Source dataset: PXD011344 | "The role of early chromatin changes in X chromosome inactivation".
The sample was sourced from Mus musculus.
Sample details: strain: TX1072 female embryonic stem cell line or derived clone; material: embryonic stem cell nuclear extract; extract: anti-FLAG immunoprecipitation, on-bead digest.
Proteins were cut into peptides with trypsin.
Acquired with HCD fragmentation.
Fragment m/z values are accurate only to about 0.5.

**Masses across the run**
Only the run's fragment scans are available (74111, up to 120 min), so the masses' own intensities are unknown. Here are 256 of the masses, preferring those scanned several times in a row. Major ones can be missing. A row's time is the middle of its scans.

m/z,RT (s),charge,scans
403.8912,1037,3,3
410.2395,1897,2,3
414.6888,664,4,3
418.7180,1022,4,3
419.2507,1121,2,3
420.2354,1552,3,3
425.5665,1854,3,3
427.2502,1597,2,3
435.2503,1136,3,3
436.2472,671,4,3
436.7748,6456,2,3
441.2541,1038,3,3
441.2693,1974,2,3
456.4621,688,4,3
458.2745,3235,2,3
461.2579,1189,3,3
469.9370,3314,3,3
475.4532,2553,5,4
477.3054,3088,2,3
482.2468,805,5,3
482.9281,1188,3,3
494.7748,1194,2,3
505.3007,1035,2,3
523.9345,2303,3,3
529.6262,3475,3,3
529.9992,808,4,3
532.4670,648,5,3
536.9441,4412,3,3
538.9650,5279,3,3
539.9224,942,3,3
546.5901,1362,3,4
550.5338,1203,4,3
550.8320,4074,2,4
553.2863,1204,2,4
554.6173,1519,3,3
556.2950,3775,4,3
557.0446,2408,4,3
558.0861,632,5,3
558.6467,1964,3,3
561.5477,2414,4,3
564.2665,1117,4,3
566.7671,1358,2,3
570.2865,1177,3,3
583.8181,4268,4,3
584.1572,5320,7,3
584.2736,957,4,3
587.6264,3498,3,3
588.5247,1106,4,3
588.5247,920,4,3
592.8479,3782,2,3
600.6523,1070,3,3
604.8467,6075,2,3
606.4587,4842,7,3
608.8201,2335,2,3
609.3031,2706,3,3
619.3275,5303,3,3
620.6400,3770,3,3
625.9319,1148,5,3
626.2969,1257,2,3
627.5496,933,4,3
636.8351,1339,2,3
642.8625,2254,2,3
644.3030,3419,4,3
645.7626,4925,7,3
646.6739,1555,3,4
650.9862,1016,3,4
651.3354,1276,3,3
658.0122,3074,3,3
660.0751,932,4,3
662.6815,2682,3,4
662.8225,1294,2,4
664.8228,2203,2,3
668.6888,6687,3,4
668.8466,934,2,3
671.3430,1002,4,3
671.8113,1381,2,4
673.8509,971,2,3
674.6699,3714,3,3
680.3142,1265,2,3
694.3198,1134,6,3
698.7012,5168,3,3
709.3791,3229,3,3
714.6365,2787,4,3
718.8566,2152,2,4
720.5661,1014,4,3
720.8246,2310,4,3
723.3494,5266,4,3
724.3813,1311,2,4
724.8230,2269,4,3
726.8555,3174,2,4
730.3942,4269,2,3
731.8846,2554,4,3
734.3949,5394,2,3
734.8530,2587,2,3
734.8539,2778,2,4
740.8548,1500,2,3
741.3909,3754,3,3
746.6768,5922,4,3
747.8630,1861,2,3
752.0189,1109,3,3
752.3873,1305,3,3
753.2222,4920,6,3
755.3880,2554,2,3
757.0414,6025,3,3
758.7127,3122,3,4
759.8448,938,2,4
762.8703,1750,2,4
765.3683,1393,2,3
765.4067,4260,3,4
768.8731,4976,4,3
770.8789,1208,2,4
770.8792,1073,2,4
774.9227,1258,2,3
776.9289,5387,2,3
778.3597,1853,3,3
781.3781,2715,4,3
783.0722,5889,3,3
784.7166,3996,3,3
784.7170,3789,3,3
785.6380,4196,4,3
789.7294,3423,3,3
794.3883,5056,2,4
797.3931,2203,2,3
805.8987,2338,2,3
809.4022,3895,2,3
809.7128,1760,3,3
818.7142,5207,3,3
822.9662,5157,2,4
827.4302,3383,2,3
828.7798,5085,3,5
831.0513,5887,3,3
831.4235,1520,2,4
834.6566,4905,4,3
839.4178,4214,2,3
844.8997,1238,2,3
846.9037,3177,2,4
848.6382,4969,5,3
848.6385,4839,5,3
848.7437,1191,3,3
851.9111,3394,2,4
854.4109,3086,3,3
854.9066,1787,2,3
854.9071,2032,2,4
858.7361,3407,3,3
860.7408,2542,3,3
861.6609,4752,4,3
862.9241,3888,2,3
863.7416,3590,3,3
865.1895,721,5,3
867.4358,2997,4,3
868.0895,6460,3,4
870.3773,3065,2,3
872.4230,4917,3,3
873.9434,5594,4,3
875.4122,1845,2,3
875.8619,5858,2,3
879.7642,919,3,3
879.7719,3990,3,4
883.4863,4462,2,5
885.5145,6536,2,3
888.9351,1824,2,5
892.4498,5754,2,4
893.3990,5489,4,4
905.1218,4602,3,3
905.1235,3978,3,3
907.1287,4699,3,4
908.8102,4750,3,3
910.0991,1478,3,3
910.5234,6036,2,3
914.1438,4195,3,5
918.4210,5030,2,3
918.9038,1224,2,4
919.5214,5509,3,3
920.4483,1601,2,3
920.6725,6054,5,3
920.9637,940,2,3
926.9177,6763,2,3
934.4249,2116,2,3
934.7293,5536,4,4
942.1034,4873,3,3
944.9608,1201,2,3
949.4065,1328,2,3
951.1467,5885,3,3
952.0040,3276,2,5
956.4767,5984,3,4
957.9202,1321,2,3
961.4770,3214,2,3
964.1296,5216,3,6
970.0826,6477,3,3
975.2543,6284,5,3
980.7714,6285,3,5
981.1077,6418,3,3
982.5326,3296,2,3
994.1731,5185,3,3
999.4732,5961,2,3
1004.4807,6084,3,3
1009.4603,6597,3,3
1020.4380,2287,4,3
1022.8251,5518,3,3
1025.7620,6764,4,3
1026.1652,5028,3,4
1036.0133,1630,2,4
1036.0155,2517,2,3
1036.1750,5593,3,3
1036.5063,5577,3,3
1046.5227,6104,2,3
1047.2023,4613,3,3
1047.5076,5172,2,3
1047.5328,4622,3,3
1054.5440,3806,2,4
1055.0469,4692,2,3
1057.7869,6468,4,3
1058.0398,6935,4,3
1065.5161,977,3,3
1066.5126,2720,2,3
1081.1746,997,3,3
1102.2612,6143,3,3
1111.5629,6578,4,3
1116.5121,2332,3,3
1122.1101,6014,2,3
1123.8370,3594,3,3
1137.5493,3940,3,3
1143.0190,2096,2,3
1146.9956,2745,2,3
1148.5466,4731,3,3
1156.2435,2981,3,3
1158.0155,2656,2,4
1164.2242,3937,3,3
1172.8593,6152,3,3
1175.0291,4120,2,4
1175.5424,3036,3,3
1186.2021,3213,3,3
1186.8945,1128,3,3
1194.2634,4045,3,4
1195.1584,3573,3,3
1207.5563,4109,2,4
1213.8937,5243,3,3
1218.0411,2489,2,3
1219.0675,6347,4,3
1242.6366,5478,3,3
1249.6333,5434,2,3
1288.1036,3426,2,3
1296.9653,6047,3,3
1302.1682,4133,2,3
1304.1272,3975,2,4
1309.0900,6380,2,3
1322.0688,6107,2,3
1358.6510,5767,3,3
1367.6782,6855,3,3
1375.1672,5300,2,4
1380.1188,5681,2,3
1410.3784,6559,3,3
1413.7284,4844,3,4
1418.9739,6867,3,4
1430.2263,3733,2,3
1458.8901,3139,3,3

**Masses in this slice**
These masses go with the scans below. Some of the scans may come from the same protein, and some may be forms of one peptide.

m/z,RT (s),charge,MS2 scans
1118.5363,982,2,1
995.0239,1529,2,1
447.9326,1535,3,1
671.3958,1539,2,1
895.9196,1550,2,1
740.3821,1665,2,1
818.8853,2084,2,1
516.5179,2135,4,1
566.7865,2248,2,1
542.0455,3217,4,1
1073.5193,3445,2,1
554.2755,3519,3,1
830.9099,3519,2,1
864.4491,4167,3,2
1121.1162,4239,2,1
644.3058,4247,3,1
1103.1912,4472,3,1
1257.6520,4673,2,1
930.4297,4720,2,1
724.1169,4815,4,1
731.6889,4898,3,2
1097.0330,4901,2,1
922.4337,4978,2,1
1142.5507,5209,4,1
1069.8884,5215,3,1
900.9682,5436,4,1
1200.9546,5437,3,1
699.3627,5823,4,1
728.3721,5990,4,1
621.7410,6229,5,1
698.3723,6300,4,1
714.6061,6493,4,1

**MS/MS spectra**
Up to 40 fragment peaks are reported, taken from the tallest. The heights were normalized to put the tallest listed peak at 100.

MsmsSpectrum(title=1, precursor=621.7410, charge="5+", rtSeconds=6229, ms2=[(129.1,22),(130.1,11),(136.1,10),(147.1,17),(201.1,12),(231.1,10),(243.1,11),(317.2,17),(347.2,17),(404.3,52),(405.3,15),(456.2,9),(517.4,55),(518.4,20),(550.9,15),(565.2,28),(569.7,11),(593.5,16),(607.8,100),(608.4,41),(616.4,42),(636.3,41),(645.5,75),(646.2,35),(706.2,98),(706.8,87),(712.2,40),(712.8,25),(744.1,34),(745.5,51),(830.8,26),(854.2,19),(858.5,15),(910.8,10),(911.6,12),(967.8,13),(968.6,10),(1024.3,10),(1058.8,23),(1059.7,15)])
Leading candidate: KHINDLYEDLRDGHNLISLLEVLSGIK
Assignment confidence: firm
Peak identities: [(129.1, "y1-H2O"), (136.1, "imm. Y"), (147.1, "y1"), (243.1, "y2-NH3"), (317.2, "y3"), (404.3, "y4"), (405.3, "y4 M+1"), (517.4, "y5"), (518.4, "y5 M+1"), (607.8, "b15³⁺"), (608.4, "b5"), (616.4, "y6"), (645.5, "b16³⁺"), (712.2, "b18³⁺"), (745.5, "y7"), (830.8, "b21³⁺"), (854.2, "b14²⁺"), (858.5, "y8"), (910.8, "b15²⁺"), (967.8, "b16²⁺"), (1024.3, "b17²⁺"), (1058.8, "y10 or b18-H2O²⁺")]

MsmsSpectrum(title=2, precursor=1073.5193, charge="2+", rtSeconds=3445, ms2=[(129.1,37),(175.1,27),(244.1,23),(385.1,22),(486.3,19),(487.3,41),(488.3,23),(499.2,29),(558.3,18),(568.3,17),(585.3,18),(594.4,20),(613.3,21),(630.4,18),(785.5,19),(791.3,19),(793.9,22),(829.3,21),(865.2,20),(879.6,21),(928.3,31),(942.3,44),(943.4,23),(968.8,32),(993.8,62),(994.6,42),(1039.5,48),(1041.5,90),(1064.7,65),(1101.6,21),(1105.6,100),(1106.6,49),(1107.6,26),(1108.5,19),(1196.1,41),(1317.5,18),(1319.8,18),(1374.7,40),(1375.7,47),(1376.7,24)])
Leading candidate: YQGHVEDLVPWIDECKSK
Assignment confidence: good
Peak identities: [(129.1, "y1-H2O"), (486.3, "b4"), (568.3, "b5-NH3"), (585.3, "b5"), (594.4, "y5"), (829.3, "b7"), (928.3, "y16²⁺"), (942.3, "b8"), (943.4, "b8 M+1"), (1041.5, "b9"), (1064.7, "prec-H2O²⁺"), (1105.6, "y9"), (1106.6, "y9 M+1"), (1317.5, "y11")]

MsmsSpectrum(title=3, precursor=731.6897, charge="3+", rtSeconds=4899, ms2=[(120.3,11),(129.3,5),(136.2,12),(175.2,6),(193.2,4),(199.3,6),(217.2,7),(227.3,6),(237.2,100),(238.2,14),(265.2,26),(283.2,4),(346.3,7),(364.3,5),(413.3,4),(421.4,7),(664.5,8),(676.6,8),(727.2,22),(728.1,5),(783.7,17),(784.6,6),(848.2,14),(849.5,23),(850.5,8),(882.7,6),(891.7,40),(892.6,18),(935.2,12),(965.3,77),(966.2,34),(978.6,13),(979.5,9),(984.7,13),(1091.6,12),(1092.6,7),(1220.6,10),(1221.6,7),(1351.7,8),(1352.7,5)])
Leading candidate: TYFSELTMELEGKQDVFR
Assignment confidence: firm
Peak identities: [(120.3, "imm. F"), (136.2, "imm. Y"), (175.2, "y1"), (237.2, "a2"), (265.2, "b2"), (421.4, "y3"), (664.5, "y5"), (676.6, "y11²⁺"), (727.2, "y12²⁺"), (783.7, "y13²⁺"), (848.2, "y14²⁺"), (849.5, "y7"), (850.5, "y7 M+1"), (882.7, "y15-H2O²⁺"), (891.7, "y15²⁺"), (965.3, "y16²⁺"), (978.6, "y8"), (979.5, "y8 M+1"), (1091.6, "y9"), (1092.6, "y9 M+1"), (1220.6, "y10"), (1221.6, "y10 M+1"), (1351.7, "y11"), (1352.7, "y11 M+1")]

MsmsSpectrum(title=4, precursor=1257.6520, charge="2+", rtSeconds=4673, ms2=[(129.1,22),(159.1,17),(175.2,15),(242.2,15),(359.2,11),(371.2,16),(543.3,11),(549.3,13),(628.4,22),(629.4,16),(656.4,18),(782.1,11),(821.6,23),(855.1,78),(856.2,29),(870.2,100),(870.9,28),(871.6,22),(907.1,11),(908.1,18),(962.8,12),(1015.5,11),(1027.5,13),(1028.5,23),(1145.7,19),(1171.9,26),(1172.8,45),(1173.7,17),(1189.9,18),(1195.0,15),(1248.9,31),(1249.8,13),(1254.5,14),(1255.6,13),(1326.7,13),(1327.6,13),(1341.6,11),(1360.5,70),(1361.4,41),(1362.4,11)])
Leading candidate: LKEATISTLETEGISYLDSSDIK picked at isotope +1
Assignment confidence: good
Peak identities: [(129.1, "y1-H2O"), (242.2, "b2"), (371.2, "b3"), (543.3, "b5"), (549.3, "y5"), (628.4, "a6"), (656.4, "b6"), (1027.5, "y9"), (1326.7, "y12"), (1327.6, "y12 M+1")]

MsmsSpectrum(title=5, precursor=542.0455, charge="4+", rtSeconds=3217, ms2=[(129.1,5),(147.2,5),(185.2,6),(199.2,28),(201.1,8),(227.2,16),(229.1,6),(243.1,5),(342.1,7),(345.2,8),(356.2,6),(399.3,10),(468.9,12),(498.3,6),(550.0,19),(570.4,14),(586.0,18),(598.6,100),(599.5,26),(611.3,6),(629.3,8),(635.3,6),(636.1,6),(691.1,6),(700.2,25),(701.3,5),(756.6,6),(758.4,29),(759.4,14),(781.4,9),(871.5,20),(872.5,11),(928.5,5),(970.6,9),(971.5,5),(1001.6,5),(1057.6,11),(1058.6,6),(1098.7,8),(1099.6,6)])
Leading candidate: GHFSSLELVPPSTLTTTHLK
Assignment confidence: firm
Peak identities: [(129.1, "y1-H2O"), (147.2, "y1"), (199.2, "y3²⁺"), (243.1, "y2-NH3"), (342.1, "b3"), (399.3, "y11³⁺"), (498.3, "y4"), (550.0, "y10²⁺"), (598.6, "y11²⁺"), (611.3, "b6-H2O"), (629.3, "b6"), (758.4, "b7"), (759.4, "b7 M+1"), (871.5, "b8"), (872.5, "b8 M+1"), (970.6, "b9"), (971.5, "b9 M+1"), (1001.6, "y9"), (1098.7, "y10"), (1099.6, "y10 M+1")]

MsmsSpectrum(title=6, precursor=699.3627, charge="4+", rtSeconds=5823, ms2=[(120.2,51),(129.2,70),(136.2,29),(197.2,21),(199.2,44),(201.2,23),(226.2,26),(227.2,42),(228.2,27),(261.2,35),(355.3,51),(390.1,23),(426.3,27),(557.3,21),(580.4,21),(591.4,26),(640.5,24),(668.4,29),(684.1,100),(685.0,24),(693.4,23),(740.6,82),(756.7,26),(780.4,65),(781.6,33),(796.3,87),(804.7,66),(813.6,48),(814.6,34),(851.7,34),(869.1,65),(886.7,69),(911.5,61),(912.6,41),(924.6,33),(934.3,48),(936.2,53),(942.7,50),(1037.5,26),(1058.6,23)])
Leading candidate: KLLPQAEMFEQLSNKLQQFMENK
Assignment confidence: firm
Peak identities: [(120.2, "imm. F"), (129.2, "y1-H2O"), (261.2, "y2"), (355.3, "b3"), (580.4, "b5"), (640.5, "y10²⁺"), (668.4, "y5"), (684.1, "y11²⁺"), (740.6, "y12²⁺"), (780.4, "b7"), (781.6, "b7 M+1"), (796.3, "y6"), (804.7, "y13²⁺"), (869.1, "y14²⁺"), (911.5, "b8"), (912.6, "b8 M+1"), (924.6, "y7"), (936.2, "b16²⁺"), (942.7, "y15²⁺"), (1037.5, "y8"), (1058.6, "b9")]

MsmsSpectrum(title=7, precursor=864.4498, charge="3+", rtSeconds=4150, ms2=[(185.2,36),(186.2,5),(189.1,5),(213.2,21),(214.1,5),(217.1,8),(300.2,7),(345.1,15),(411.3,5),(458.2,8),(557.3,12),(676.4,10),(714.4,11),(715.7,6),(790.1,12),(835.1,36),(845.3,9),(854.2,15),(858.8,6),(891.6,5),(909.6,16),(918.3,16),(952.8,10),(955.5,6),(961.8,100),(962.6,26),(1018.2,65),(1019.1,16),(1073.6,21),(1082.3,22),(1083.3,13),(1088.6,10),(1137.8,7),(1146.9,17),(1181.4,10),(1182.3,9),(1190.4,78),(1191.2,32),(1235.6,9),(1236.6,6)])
Leading candidate: VLSEQLSQQTELFAEIERNQTK
Assignment confidence: firm
Peak identities: [(185.2, "a2"), (189.1, "y3²⁺"), (213.2, "b2"), (300.2, "b3"), (411.3, "b4-H2O"), (557.3, "b5"), (790.1, "y13²⁺"), (854.2, "y14²⁺"), (858.8, "prec-H2O³⁺"), (918.3, "y15²⁺"), (952.8, "y16-H2O²⁺ or y16-NH3²⁺"), (961.8, "y16²⁺"), (1018.2, "y17²⁺"), (1082.3, "y18²⁺"), (1088.6, "y9"), (1137.8, "y19-H2O²⁺"), (1146.9, "y19²⁺"), (1181.4, "y20-H2O²⁺"), (1190.4, "y20²⁺"), (1235.6, "y10"), (1236.6, "y10 M+1")]

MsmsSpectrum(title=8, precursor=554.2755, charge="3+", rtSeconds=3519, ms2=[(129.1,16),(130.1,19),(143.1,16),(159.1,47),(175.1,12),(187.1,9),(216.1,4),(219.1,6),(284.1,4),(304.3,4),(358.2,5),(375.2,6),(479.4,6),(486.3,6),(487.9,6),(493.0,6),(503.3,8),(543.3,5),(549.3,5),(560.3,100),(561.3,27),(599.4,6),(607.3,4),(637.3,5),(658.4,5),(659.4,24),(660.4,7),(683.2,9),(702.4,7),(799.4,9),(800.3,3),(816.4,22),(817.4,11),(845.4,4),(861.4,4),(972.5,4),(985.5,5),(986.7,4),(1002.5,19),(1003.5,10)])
Leading candidate: KLEDLCNWVGQAER
Assignment confidence: firm
Peak identities: [(159.1, "imm. W"), (175.1, "y1"), (304.3, "y2"), (358.2, "y3-NH3"), (375.2, "y3"), (503.3, "y4"), (543.3, "y5-NH3"), (560.3, "y5"), (561.3, "y5 M+1"), (599.4, "b5"), (659.4, "y6"), (660.4, "y6 M+1"), (702.4, "b6"), (799.4, "b7-NH3"), (800.3, "b7-NH3 M+1"), (816.4, "b7"), (817.4, "b7 M+1"), (845.4, "y7"), (985.5, "b8-NH3"), (986.7, "b8-NH3 M+1"), (1002.5, "b8"), (1003.5, "b8 M+1")]

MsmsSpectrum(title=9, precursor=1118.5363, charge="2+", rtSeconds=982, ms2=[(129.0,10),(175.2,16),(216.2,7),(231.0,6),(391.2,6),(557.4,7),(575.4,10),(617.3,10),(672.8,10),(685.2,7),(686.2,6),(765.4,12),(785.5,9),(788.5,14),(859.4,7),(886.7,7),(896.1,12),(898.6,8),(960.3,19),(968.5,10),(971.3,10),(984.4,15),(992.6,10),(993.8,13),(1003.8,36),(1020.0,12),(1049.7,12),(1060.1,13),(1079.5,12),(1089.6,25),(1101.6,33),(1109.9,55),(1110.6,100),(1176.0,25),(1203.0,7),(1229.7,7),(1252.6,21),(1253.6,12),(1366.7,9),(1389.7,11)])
Leading candidate: MVSKEQGSHYETAGNLLSER
Assignment confidence: firm
Peak identities: [(175.2, "y1"), (231.0, "b2"), (391.2, "y3"), (557.4, "b5-H2O"), (575.4, "b5"), (617.3, "y5"), (685.2, "b6-H2O"), (788.5, "y7"), (859.4, "y8"), (896.1, "y16²⁺"), (960.3, "y17²⁺"), (984.4, "b9"), (1003.8, "y18²⁺"), (1089.6, "y10"), (1109.9, "prec-H2O²⁺"), (1252.6, "y11"), (1253.6, "y11 M+1"), (1389.7, "y12")]

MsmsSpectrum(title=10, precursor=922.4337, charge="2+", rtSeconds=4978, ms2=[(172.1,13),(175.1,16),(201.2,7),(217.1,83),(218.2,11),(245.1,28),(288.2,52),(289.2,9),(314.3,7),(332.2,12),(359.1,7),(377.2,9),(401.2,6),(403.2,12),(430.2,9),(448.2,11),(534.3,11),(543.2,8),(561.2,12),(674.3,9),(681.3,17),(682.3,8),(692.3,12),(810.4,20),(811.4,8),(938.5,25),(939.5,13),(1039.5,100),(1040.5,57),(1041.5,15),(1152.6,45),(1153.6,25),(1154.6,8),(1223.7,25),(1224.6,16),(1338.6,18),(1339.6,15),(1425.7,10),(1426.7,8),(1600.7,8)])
Leading candidate: MISSSDAITQEFMDLR
Assignment confidence: firm
Peak identities: [(175.1, "y1"), (217.1, "a2"), (245.1, "b2"), (288.2, "y2"), (314.3, "b3-H2O"), (332.2, "b3"), (401.2, "b4-H2O"), (403.2, "y3"), (534.3, "y4"), (674.3, "b7-H2O"), (681.3, "y5"), (682.3, "y5 M+1"), (692.3, "b7"), (810.4, "y6"), (811.4, "y6 M+1"), (938.5, "y7"), (939.5, "y7 M+1"), (1039.5, "y8"), (1040.5, "y8 M+1"), (1152.6, "y9"), (1153.6, "y9 M+1"), (1223.7, "y10"), (1224.6, "y10 M+1"), (1338.6, "y11"), (1339.6, "y11 M+1"), (1425.7, "y12"), (1426.7, "y12 M+1")]

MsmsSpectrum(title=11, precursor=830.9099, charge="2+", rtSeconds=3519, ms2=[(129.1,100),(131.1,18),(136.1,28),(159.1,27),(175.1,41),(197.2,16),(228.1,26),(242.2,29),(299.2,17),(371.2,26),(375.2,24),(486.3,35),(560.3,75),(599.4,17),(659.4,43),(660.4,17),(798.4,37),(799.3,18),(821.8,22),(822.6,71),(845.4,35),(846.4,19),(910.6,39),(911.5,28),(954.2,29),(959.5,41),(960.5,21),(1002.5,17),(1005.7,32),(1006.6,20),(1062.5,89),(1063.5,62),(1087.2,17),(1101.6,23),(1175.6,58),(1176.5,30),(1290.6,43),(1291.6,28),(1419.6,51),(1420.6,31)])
Same neutral mass as scan 8, at another charge and at about the same time. The peaks in common include that scan's b5, b8, y1, y3, y5, y6 and y7.
Leading candidate: KLEDLCNWVGQAER
Assignment confidence: firm
Peak identities: [(159.1, "imm. W"), (175.1, "y1"), (242.2, "b2"), (371.2, "b3"), (375.2, "y3"), (486.3, "b4"), (560.3, "y5"), (599.4, "b5"), (659.4, "y6"), (660.4, "y6 M+1"), (798.4, "b7-H2O"), (799.3, "b7-H2O M+1"), (821.8, "prec-H2O²⁺"), (845.4, "y7"), (846.4, "y7 M+1"), (959.5, "y8"), (960.5, "y8 M+1"), (1002.5, "b8"), (1062.5, "y9"), (1063.5, "y9 M+1"), (1101.6, "b9"), (1175.6, "y10"), (1176.5, "y10 M+1"), (1290.6, "y11"), (1291.6, "y11 M+1"), (1419.6, "y12"), (1420.6, "y12 M+1")]

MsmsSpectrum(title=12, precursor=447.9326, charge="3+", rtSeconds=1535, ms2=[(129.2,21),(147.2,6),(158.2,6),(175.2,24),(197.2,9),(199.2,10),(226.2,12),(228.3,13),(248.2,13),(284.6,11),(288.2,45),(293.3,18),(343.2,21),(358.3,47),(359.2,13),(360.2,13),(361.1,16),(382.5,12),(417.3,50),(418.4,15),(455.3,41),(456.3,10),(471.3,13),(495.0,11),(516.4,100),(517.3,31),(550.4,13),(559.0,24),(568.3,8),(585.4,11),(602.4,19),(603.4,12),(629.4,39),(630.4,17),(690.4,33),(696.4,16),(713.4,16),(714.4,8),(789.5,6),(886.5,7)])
Leading candidate: KTLQNQLVELR
Assignment confidence: firm
Peak identities: [(158.2, "y1-NH3"), (175.2, "y1"), (288.2, "y2"), (293.3, "b5²⁺"), (343.2, "b3"), (417.3, "y3"), (418.4, "y3 M+1"), (471.3, "b4"), (516.4, "y4"), (517.3, "y4 M+1"), (568.3, "b5-NH3"), (585.4, "b5"), (629.4, "y5"), (630.4, "y5 M+1"), (696.4, "b6-NH3"), (713.4, "b6"), (714.4, "b6 M+1")]

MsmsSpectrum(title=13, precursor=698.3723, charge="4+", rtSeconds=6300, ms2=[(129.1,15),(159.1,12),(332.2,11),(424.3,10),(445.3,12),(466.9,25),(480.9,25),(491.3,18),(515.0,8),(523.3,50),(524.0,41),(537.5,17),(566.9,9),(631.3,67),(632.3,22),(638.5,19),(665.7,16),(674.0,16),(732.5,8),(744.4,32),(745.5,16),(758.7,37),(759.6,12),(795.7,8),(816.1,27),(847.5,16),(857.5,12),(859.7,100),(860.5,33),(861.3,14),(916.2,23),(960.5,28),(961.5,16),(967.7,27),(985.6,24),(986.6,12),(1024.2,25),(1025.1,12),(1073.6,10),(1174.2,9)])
Leading candidate: [-17.0265]-QIEHLKDLISDWESKGALLGEINAK
Assignment confidence: firm
Peak identities: [(129.1, "y1-H2O"), (159.1, "imm. W"), (332.2, "y3"), (424.3, "b7²⁺"), (445.3, "y4"), (480.9, "b8²⁺"), (491.3, "b4"), (537.5, "b9²⁺"), (631.3, "y6"), (632.3, "y6 M+1"), (638.5, "b11²⁺"), (665.7, "y13²⁺"), (732.5, "b6"), (744.4, "y7"), (745.5, "y7 M+1"), (758.7, "y14²⁺"), (816.1, "y15²⁺"), (847.5, "b7"), (857.5, "y8"), (859.7, "y16²⁺"), (916.2, "y17²⁺"), (960.5, "b8"), (961.5, "b8 M+1"), (967.7, "b17²⁺"), (985.6, "y10"), (986.6, "y10 M+1"), (1024.2, "b18²⁺"), (1073.6, "b9")]

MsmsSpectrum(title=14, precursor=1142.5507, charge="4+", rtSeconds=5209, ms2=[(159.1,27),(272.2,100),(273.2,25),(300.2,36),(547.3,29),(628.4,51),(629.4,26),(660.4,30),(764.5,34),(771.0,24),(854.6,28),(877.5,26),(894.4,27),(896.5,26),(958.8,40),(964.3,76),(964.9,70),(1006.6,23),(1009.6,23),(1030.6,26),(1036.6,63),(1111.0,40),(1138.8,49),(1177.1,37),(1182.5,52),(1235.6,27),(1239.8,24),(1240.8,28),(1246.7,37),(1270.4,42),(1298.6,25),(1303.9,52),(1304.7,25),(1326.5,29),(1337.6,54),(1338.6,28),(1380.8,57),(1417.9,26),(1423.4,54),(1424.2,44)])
Leading candidate: WIEETTAQQEMMKPGQAEDSRVLSEQLSQQTELFAEIER picked at isotope +1
Assignment confidence: fair
Peak identities: [(159.1, "imm. W"), (272.2, "a2"), (300.2, "b2"), (764.5, "y6"), (877.5, "y7"), (1006.6, "y8"), (1030.6, "y27³⁺"), (1138.8, "y19²⁺"), (1182.5, "y20²⁺"), (1235.6, "y10"), (1239.8, "y21²⁺"), (1423.4, "y37³⁺ or y25-H2O²⁺")]

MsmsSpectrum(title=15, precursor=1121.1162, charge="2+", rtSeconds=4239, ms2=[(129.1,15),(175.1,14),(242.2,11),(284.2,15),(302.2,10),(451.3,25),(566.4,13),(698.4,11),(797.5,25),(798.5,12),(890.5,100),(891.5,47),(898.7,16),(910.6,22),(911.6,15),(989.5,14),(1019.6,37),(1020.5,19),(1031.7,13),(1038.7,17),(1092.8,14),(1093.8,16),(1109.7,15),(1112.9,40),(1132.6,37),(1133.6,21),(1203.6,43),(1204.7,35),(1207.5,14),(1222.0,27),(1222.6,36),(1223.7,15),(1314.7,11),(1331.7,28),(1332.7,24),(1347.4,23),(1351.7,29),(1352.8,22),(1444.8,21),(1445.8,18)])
Leading candidate: LKAQQEVLQALEPQVDYLR
Assignment confidence: firm
Peak identities: [(175.1, "y1"), (242.2, "b2"), (451.3, "y3"), (566.4, "y4"), (698.4, "b6"), (797.5, "b7"), (798.5, "b7 M+1"), (890.5, "y7"), (891.5, "y7 M+1"), (910.6, "b8"), (911.6, "b8 M+1"), (1019.6, "y8"), (1020.5, "y8 M+1"), (1038.7, "b9"), (1109.7, "b10"), (1132.6, "y9"), (1133.6, "y9 M+1"), (1203.6, "y10"), (1204.7, "y10 M+1"), (1222.6, "b11"), (1223.7, "b11 M+1"), (1314.7, "y11-NH3"), (1331.7, "y11"), (1332.7, "y11 M+1"), (1351.7, "b12"), (1352.8, "b12 M+1"), (1444.8, "y12"), (1445.8, "y12 M+1")]

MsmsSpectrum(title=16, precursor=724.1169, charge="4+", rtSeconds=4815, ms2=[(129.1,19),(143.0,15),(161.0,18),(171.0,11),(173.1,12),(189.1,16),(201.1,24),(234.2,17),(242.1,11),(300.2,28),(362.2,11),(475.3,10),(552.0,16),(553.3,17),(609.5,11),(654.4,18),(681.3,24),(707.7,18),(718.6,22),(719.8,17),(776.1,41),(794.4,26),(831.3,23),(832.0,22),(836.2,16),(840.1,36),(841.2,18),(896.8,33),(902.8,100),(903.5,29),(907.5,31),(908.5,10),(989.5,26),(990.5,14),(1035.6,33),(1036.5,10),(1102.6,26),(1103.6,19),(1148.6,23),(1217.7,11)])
Leading candidate: STSLSRLEDLLQDSMDEKEQLIQSK
Assignment confidence: firm
Peak identities: [(129.1, "y1-H2O"), (161.0, "a2"), (171.0, "b2-H2O"), (189.1, "b2"), (234.2, "y2"), (362.2, "y3"), (475.3, "y4"), (552.0, "b10²⁺ or y9²⁺"), (609.5, "y10²⁺"), (718.6, "y12²⁺"), (719.8, "prec-H2O⁴⁺"), (776.1, "y13²⁺"), (840.1, "y14²⁺"), (896.8, "y15²⁺ or b16²⁺"), (902.8, "y23³⁺"), (989.5, "b9"), (990.5, "b9 M+1"), (1102.6, "y9 or b10"), (1217.7, "y10")]

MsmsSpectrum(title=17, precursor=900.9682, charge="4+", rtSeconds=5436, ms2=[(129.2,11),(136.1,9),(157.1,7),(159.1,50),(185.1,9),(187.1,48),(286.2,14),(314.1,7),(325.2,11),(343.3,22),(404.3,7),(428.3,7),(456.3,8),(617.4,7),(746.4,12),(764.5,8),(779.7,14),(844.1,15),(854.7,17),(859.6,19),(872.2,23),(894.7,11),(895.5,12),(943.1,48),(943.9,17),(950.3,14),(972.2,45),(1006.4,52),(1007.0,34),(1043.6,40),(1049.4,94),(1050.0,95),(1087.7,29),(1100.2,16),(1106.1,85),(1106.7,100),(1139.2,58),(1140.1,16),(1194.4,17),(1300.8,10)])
Leading candidate: SVVGIECSPAESPERELFLKEQEAIIENVGSLK
Assignment confidence: firm
Peak identities: [(129.2, "y1-H2O"), (159.1, "a2"), (187.1, "b2"), (286.2, "b3"), (325.2, "b4-H2O"), (343.3, "b4"), (404.3, "y4"), (428.3, "a5"), (456.3, "b5"), (617.4, "y6"), (746.4, "y7"), (779.7, "y14²⁺"), (844.1, "y22³⁺"), (859.6, "y8"), (943.1, "y25³⁺"), (972.2, "y26³⁺"), (1006.4, "y27³⁺"), (1043.6, "y10"), (1049.4, "y28³⁺"), (1106.1, "y30³⁺"), (1139.2, "y31³⁺"), (1300.8, "y12")]

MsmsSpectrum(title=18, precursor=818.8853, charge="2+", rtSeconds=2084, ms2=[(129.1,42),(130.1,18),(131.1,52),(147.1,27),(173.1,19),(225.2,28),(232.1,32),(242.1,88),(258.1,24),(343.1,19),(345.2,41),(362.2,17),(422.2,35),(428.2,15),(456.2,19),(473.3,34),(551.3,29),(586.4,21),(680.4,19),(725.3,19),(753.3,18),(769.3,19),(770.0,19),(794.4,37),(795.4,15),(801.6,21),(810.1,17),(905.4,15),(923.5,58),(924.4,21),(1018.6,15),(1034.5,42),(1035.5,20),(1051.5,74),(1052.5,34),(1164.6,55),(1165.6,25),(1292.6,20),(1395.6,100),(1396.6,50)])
Leading candidate: LQCQLQENEEFQK
Assignment confidence: firm
Peak identities: [(129.1, "y1-H2O"), (147.1, "y1"), (225.2, "b2-NH3"), (242.1, "b2"), (258.1, "y2-NH3"), (345.2, "b3"), (422.2, "y3"), (456.2, "b4-NH3"), (473.3, "b4"), (551.3, "y4"), (586.4, "b5"), (680.4, "y5"), (753.3, "y12-H2O²⁺"), (794.4, "y6"), (795.4, "y6 M+1"), (810.1, "prec-H2O²⁺"), (905.4, "y7-H2O"), (923.5, "y7"), (924.4, "y7 M+1"), (1034.5, "y8-NH3"), (1035.5, "y8-NH3 M+1"), (1051.5, "y8"), (1052.5, "y8 M+1"), (1164.6, "y9"), (1165.6, "y9 M+1"), (1292.6, "y10"), (1395.6, "y11"), (1396.6, "y11 M+1")]

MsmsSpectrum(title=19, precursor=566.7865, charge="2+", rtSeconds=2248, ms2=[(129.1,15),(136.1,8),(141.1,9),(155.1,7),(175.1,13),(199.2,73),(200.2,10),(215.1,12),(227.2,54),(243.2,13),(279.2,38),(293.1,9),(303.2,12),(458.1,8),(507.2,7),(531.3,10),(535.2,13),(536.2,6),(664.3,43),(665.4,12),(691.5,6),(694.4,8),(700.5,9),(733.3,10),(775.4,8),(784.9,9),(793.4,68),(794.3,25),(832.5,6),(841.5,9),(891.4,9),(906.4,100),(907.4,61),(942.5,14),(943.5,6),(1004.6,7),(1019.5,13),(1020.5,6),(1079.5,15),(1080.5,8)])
Leading candidate: LLLEECEQR
Assignment confidence: firm
Peak identities: [(175.1, "y1"), (199.2, "a2"), (227.2, "b2"), (303.2, "y2"), (535.2, "y4"), (536.2, "y4 M+1"), (664.3, "y5"), (665.4, "y5 M+1"), (775.4, "y6-H2O"), (793.4, "y6"), (794.3, "y6 M+1"), (906.4, "y7"), (907.4, "y7 M+1"), (1019.5, "y8"), (1020.5, "y8 M+1")]

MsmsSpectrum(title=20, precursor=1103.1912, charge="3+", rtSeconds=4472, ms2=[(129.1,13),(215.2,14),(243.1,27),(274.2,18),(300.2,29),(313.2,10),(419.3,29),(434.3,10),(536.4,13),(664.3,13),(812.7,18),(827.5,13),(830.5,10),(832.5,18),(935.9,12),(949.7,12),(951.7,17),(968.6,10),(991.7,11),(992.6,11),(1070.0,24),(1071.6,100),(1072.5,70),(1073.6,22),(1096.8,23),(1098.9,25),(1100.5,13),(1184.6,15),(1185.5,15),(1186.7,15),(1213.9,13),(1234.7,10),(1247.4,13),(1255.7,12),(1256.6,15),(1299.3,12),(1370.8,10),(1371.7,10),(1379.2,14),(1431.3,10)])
Leading candidate: IEGFPSQMTSKDASLTNQDALPFYTEGETK picked at isotope +2
Assignment confidence: good
Peak identities: [(129.1, "y1-H2O"), (215.2, "a2"), (243.1, "b2"), (300.2, "b3"), (419.3, "a4"), (434.3, "y4"), (536.4, "y9²⁺"), (664.3, "y6"), (827.5, "y7"), (968.6, "b18²⁺"), (1071.6, "y9"), (1072.5, "y9 M+1"), (1096.8, "prec-H2O³⁺"), (1184.6, "y10"), (1255.7, "y11"), (1370.8, "y12"), (1371.7, "y12 M+1")]

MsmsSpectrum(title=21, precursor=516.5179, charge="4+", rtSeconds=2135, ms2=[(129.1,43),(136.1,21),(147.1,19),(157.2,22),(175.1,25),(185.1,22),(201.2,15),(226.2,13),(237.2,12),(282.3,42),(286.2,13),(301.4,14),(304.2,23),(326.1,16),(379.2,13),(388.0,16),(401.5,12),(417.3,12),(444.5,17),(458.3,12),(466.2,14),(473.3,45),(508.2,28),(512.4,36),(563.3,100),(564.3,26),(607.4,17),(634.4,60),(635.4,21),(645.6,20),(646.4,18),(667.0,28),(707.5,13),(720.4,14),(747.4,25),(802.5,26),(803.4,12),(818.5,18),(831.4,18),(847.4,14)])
Leading candidate: KVENFIHYQFFHPQTK
Assignment confidence: good
Peak identities: [(129.1, "y1-H2O"), (136.1, "imm. Y"), (147.1, "y1"), (237.2, "y4²⁺"), (379.2, "y6²⁺"), (473.3, "y4"), (512.4, "prec-H2O⁴⁺"), (563.3, "b13³⁺"), (667.0, "y10²⁺")]

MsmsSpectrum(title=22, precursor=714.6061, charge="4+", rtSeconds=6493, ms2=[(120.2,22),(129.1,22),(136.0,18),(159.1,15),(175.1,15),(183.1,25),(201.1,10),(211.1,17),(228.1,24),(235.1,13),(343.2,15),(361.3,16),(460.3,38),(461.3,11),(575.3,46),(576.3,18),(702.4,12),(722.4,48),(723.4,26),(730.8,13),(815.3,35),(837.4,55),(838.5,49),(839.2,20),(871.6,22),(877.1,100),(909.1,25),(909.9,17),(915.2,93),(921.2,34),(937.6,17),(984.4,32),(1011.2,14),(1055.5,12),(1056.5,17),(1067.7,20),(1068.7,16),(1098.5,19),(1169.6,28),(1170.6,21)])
Leading candidate: LNDALDRLEELKEFANFDFDVWR
Assignment confidence: firm
Peak identities: [(120.2, "imm. F"), (159.1, "imm. W"), (175.1, "y1"), (211.1, "b2-NH3"), (228.1, "b2"), (343.2, "b3"), (361.3, "y2"), (460.3, "y3"), (461.3, "y3 M+1"), (575.3, "y4"), (576.3, "y4 M+1"), (722.4, "y5"), (837.4, "y6"), (877.1, "y21³⁺"), (915.2, "y22³⁺"), (984.4, "y7"), (1067.7, "b18²⁺"), (1098.5, "y8"), (1169.6, "y9 or b10")]

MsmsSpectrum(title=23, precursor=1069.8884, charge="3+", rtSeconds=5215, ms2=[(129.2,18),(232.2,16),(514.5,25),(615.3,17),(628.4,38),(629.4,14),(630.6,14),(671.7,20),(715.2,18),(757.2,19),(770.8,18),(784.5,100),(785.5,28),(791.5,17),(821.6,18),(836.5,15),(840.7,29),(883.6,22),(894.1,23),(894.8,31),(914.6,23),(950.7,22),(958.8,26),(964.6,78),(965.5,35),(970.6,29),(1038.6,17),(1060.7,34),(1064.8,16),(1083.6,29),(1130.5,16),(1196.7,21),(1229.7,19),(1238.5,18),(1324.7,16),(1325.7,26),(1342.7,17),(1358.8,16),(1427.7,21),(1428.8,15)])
Leading candidate: NLNQHSGSYEVIVAEGEALLLSVPPGEEKK
Assignment confidence: good
Peak identities: [(129.2, "y1-H2O"), (615.3, "b11²⁺"), (757.2, "b14²⁺"), (784.5, "y7"), (785.5, "y7 M+1"), (821.6, "b15²⁺"), (883.6, "y8"), (914.6, "b17²⁺"), (970.6, "y9"), (1083.6, "y10"), (1130.5, "b10"), (1196.7, "y11"), (1229.7, "b11"), (1324.7, "b12-H2O"), (1325.7, "b12-NH3"), (1342.7, "b12")]

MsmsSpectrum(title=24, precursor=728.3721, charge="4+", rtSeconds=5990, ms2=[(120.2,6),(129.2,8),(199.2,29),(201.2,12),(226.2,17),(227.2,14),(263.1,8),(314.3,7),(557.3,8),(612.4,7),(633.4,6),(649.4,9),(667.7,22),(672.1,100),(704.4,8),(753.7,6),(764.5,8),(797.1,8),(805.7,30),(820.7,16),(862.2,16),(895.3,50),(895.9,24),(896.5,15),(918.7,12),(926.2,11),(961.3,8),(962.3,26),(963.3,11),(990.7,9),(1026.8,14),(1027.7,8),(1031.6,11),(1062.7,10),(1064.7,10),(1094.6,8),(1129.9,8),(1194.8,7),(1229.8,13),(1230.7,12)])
Leading candidate: LLPQAEMFEQLSNKLQQFMENKSR picked at isotope +1
Assignment confidence: fair
Peak identities: [(120.2, "imm. F"), (199.2, "a2"), (633.4, "y5"), (764.5, "y6"), (805.7, "y13²⁺"), (862.2, "y14²⁺"), (895.3, "y22³⁺"), (926.2, "y15²⁺"), (990.7, "y16²⁺"), (1031.6, "a9"), (1129.9, "y18²⁺"), (1229.8, "y20²⁺")]

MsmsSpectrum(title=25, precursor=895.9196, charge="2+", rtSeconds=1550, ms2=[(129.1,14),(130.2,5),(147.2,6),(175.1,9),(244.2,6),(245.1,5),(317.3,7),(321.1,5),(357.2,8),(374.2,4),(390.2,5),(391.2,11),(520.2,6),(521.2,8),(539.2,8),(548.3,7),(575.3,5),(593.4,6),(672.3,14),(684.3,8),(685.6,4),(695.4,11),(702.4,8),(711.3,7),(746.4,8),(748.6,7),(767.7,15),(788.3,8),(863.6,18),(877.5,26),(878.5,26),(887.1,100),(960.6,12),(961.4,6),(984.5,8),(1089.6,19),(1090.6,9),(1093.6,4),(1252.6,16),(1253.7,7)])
Compared with scan 9, this peptide measures about 445.23 Da lighter. Shared peaks include that scan's y1, y3, y7, y10 and y11. Shifted by that mass: scan 9's b9 to 539.2 (b5 here).
Leading candidate: EQGSHYETAGNLLSER
Assignment confidence: firm
Peak identities: [(175.1, "y1"), (391.2, "y3"), (521.2, "b5-H2O"), (539.2, "b5"), (684.3, "b6-H2O"), (695.4, "y12²⁺"), (702.4, "b6"), (767.7, "y14²⁺"), (788.3, "y7"), (887.1, "prec-H2O²⁺"), (960.6, "y9"), (961.4, "y9 M+1"), (1089.6, "y10"), (1090.6, "y10 M+1"), (1252.6, "y11"), (1253.7, "y11 M+1")]

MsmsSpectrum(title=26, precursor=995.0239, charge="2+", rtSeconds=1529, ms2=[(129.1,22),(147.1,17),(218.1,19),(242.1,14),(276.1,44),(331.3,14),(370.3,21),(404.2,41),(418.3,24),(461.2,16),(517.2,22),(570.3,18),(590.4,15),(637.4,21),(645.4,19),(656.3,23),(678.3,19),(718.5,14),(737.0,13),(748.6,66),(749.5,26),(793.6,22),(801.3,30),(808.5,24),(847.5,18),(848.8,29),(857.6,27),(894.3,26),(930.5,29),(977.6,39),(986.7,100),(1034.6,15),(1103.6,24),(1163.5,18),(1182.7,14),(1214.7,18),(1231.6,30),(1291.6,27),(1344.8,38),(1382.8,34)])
Leading candidate: FQQLQLQQQEKESNLK
Assignment confidence: firm
Peak identities: [(129.1, "y1-H2O"), (147.1, "y1"), (242.1, "y2-H2O"), (276.1, "b2"), (404.2, "b3"), (461.2, "y4"), (517.2, "b4"), (590.4, "y5"), (645.4, "b5"), (718.5, "y6"), (737.0, "y12²⁺"), (793.6, "y13²⁺"), (808.5, "b13²⁺"), (847.5, "y7"), (857.6, "y14²⁺"), (1103.6, "y9"), (1214.7, "y10-NH3"), (1231.6, "y10"), (1344.8, "y11"), (1382.8, "b11-NH3")]

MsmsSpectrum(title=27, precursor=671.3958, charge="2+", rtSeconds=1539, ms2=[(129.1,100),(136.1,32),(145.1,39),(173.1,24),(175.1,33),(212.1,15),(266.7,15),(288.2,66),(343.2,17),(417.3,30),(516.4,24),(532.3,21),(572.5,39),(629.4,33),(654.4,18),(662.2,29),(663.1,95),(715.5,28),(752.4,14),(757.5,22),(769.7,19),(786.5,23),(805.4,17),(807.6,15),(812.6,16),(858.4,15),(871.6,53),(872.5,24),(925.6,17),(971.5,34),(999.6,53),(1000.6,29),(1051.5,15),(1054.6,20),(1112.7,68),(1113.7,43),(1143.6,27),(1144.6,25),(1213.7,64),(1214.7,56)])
The same neutral mass as scan 12, at another charge and at about the same time. The peaks in common include scan 12's b3, y1, y2, y3, y4 and y5.
Leading candidate: KTLQNQLVELR
Assignment confidence: firm
Peak identities: [(175.1, "y1"), (212.1, "b2-H2O"), (288.2, "y2"), (343.2, "b3"), (417.3, "y3"), (516.4, "y4"), (629.4, "y5"), (662.2, "prec-H2O²⁺"), (757.5, "y6"), (871.6, "y7"), (872.5, "y7 M+1"), (925.6, "b8"), (999.6, "y8"), (1000.6, "y8 M+1"), (1054.6, "b9"), (1112.7, "y9"), (1113.7, "y9 M+1"), (1213.7, "y10"), (1214.7, "y10 M+1")]

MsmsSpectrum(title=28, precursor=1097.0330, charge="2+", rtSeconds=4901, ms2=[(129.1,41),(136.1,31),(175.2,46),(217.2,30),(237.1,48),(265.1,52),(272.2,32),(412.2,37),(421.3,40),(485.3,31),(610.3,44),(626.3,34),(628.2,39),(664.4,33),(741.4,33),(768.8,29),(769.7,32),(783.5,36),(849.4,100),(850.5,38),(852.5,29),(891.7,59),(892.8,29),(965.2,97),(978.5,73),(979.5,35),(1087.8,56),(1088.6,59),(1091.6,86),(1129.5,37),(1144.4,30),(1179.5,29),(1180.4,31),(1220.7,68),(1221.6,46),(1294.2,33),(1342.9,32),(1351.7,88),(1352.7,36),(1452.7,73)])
Same neutral mass as scan 3, in a different charge state and at about the same time. The peaks in common include that scan's y7, y8, y9, y10, y11, y13²⁺, y15²⁺ and y16²⁺.
Leading candidate: TYFSELTMELEGKQDVFR
Assignment confidence: firm
Peak identities: [(136.1, "imm. Y"), (175.2, "y1"), (237.1, "a2"), (265.1, "b2"), (412.2, "b3"), (421.3, "y3"), (610.3, "b5-H2O"), (628.2, "b5"), (664.4, "y5"), (741.4, "b6"), (783.5, "y13²⁺"), (849.4, "y7"), (850.5, "y7 M+1"), (891.7, "y15²⁺"), (965.2, "y16²⁺"), (978.5, "y8"), (979.5, "y8 M+1"), (1087.8, "prec-H2O²⁺"), (1091.6, "y9"), (1220.7, "y10"), (1221.6, "y10 M+1"), (1351.7, "y11"), (1352.7, "y11 M+1"), (1452.7, "y12")]

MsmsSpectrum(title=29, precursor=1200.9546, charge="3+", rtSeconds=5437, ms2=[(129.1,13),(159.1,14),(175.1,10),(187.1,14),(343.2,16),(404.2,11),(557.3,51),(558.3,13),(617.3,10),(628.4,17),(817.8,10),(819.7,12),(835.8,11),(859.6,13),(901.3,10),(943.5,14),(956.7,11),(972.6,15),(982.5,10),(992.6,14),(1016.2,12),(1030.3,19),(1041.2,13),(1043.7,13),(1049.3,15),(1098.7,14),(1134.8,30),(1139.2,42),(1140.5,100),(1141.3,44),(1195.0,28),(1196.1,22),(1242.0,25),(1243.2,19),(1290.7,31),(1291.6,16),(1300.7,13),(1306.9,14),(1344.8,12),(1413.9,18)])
Same neutral mass as scan 17, in a different charge state and at about the same time. Shared peaks include that scan's b4, y4, y6, y8, y10, y12, y28³⁺ and y31³⁺.
Leading candidate: SVVGIECSPAESPERELFLKEQEAIIENVGSLK
Assignment confidence: good
Peak identities: [(129.1, "y1-H2O"), (159.1, "a2"), (187.1, "b2"), (343.2, "b4"), (404.2, "y4"), (617.3, "y6"), (835.8, "b16²⁺ or y15²⁺"), (859.6, "y8"), (943.5, "b10"), (972.6, "y9"), (1043.7, "y10"), (1049.3, "y28³⁺"), (1139.2, "y31³⁺"), (1195.0, "prec-H2O³⁺"), (1300.7, "y12"), (1413.9, "y25²⁺")]

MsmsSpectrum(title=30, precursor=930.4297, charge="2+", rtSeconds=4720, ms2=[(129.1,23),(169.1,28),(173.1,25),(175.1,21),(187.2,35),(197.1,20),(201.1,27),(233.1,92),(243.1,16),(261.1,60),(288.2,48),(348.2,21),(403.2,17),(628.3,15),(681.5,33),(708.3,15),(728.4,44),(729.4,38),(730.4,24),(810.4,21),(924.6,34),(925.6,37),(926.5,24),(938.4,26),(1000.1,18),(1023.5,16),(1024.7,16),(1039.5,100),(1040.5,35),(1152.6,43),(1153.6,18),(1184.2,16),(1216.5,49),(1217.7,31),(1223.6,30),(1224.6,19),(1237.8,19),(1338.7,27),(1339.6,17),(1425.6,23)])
Against scan 10, this peptide measures about 15.99 Da heavier. Recurring here: that scan's y5, y6, y7, y8, y9, y10, y11 and y12. Moved by the same mass: that scan's b2 to 261.1, b3 to 348.2, b7 to 708.3.
Leading candidate: M[+15.9949]ISSSDAITQEFMDLR
Assignment confidence: firm
Peak identities: [(175.1, "y1"), (233.1, "a2"), (243.1, "b2-H2O"), (261.1, "b2"), (288.2, "y2"), (348.2, "b3"), (403.2, "y3"), (681.5, "y5"), (708.3, "b7"), (810.4, "y6"), (938.4, "y7"), (1039.5, "y8"), (1040.5, "y8 M+1"), (1152.6, "y9"), (1153.6, "y9 M+1"), (1223.6, "y10"), (1224.6, "y10 M+1"), (1338.7, "y11"), (1339.6, "y11 M+1"), (1425.6, "y12")]

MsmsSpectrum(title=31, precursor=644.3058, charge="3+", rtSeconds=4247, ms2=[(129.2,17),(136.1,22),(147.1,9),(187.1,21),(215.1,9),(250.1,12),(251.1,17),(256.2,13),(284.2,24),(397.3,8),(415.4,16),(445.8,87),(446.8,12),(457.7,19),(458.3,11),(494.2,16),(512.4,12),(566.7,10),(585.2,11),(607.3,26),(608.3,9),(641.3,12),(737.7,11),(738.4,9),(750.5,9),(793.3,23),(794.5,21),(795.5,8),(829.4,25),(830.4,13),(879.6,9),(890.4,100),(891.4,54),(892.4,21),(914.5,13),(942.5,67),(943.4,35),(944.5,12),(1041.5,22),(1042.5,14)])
Compared with scan 2, this peptide measures about 215.13 Da lighter. The peaks in common include scan 2's b5, b7, b8 and b9. Moved by the same mass: scan 2's y9 to 890.4 (y7 here).
Leading candidate: YQGHVEDLVPWIDECK
Assignment confidence: firm
Peak identities: [(129.2, "y1-H2O"), (136.1, "imm. Y"), (147.1, "y1"), (250.1, "y2"), (397.3, "y6²⁺"), (415.4, "b7²⁺"), (445.8, "y7²⁺"), (494.2, "y4"), (512.4, "b9-H2O²⁺"), (585.2, "b5"), (607.3, "y5"), (608.3, "y5 M+1"), (793.3, "y6"), (829.4, "b7"), (830.4, "b7 M+1"), (890.4, "y7"), (891.4, "y7 M+1"), (942.5, "b8"), (943.4, "b8 M+1"), (1041.5, "b9"), (1042.5, "b9 M+1")]

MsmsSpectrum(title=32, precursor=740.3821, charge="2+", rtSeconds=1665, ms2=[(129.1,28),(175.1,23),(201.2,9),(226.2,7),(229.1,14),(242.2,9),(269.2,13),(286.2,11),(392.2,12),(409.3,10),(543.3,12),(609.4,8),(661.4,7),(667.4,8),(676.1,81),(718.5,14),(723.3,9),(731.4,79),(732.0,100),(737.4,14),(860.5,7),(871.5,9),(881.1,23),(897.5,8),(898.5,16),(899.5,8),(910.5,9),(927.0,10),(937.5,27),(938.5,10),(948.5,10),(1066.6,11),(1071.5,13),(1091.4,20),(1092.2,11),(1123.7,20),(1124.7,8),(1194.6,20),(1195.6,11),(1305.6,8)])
Leading candidate: ERQESLQTVFSR
Assignment confidence: firm
Peak identities: [(175.1, "y1"), (269.2, "b2-NH3"), (286.2, "b2"), (392.2, "y3-NH3"), (409.3, "y3"), (543.3, "b4"), (609.4, "y5"), (676.1, "y11²⁺"), (731.4, "prec-H2O²⁺"), (737.4, "y6"), (871.5, "b7"), (937.5, "y8"), (938.5, "y8 M+1"), (1066.6, "y9"), (1071.5, "b9"), (1194.6, "y10"), (1195.6, "y10 M+1"), (1305.6, "b11")]

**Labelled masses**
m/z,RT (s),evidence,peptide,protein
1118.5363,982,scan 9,MVSKEQGSHYETAGNLLSER,Macf1
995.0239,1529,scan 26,FQQLQLQQQEKESNLK,Macf1
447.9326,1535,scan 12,KTLQNQLVELR,Macf1
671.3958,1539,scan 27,KTLQNQLVELR,Macf1
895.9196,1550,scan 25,EQGSHYETAGNLLSER,Macf1
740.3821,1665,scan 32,ERQESLQTVFSR,Macf1
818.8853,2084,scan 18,LQCQLQENEEFQK,Macf1
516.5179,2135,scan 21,KVENFIHYQFFHPQTK,Macf1
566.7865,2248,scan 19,LLLEECEQR,Macf1
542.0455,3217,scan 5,GHFSSLELVPPSTLTTTHLK,Macf1
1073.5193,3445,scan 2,YQGHVEDLVPWIDECKSK,Macf1
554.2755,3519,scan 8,KLEDLCNWVGQAER,Macf1
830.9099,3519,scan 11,KLEDLCNWVGQAER,Macf1
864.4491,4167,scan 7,VLSEQLSQQTELFAEIERNQTK,Macf1
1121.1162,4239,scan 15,LKAQQEVLQALEPQVDYLR,Macf1
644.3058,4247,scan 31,YQGHVEDLVPWIDECK,Macf1
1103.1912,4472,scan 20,IEGFPSQMTSKDASLTNQDALPFYTEGETK picked at isotope +2,Macf1
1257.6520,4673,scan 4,LKEATISTLETEGISYLDSSDIK picked at isotope +1,Macf1
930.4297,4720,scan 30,M[+15.9949]ISSSDAITQEFMDLR,Macf1
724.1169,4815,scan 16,STSLSRLEDLLQDSMDEKEQLIQSK,Macf1
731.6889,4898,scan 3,TYFSELTMELEGKQDVFR,Macf1
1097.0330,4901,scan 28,TYFSELTMELEGKQDVFR,Macf1
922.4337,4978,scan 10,MISSSDAITQEFMDLR,Macf1
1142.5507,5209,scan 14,WIEETTAQQEMMKPGQAEDSRVLSEQLSQQTELFAEIER picked at isotope +1 (uncertain),"Macf1, if the peptide is right"
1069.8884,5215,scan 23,NLNQHSGSYEVIVAEGEALLLSVPPGEEKK,Macf1
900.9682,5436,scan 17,SVVGIECSPAESPERELFLKEQEAIIENVGSLK,Macf1
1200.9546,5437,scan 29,SVVGIECSPAESPERELFLKEQEAIIENVGSLK,Macf1
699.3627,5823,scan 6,KLLPQAEMFEQLSNKLQQFMENK,Macf1
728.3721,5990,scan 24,LLPQAEMFEQLSNKLQQFMENKSR picked at isotope +1 (uncertain),"Macf1, if the peptide is right"
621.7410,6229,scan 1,KHINDLYEDLRDGHNLISLLEVLSGIK,Macf1
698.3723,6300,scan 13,[-17.0265]-QIEHLKDLISDWESKGALLGEINAK,Macf1
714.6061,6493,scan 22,LNDALDRLEELKEFANFDFDVWR,a variant or close relative of Macf1

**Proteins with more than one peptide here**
- Scans 1, 2, 3, 4, 5, 6, 7, 8, 9, 10, 11, 12, 13, 15, 16, 17, 18, 19, 20, 21, 22, 23, 25, 26, 27, 28, 29, 30, 31 and 32: 25 peptides of Microtubule-actin cross-linking factor 1, isoforms 1/2/3/4 (Macf1, Q9QXZ0) or of its close relatives. Scans 14 and 24 may belong here too.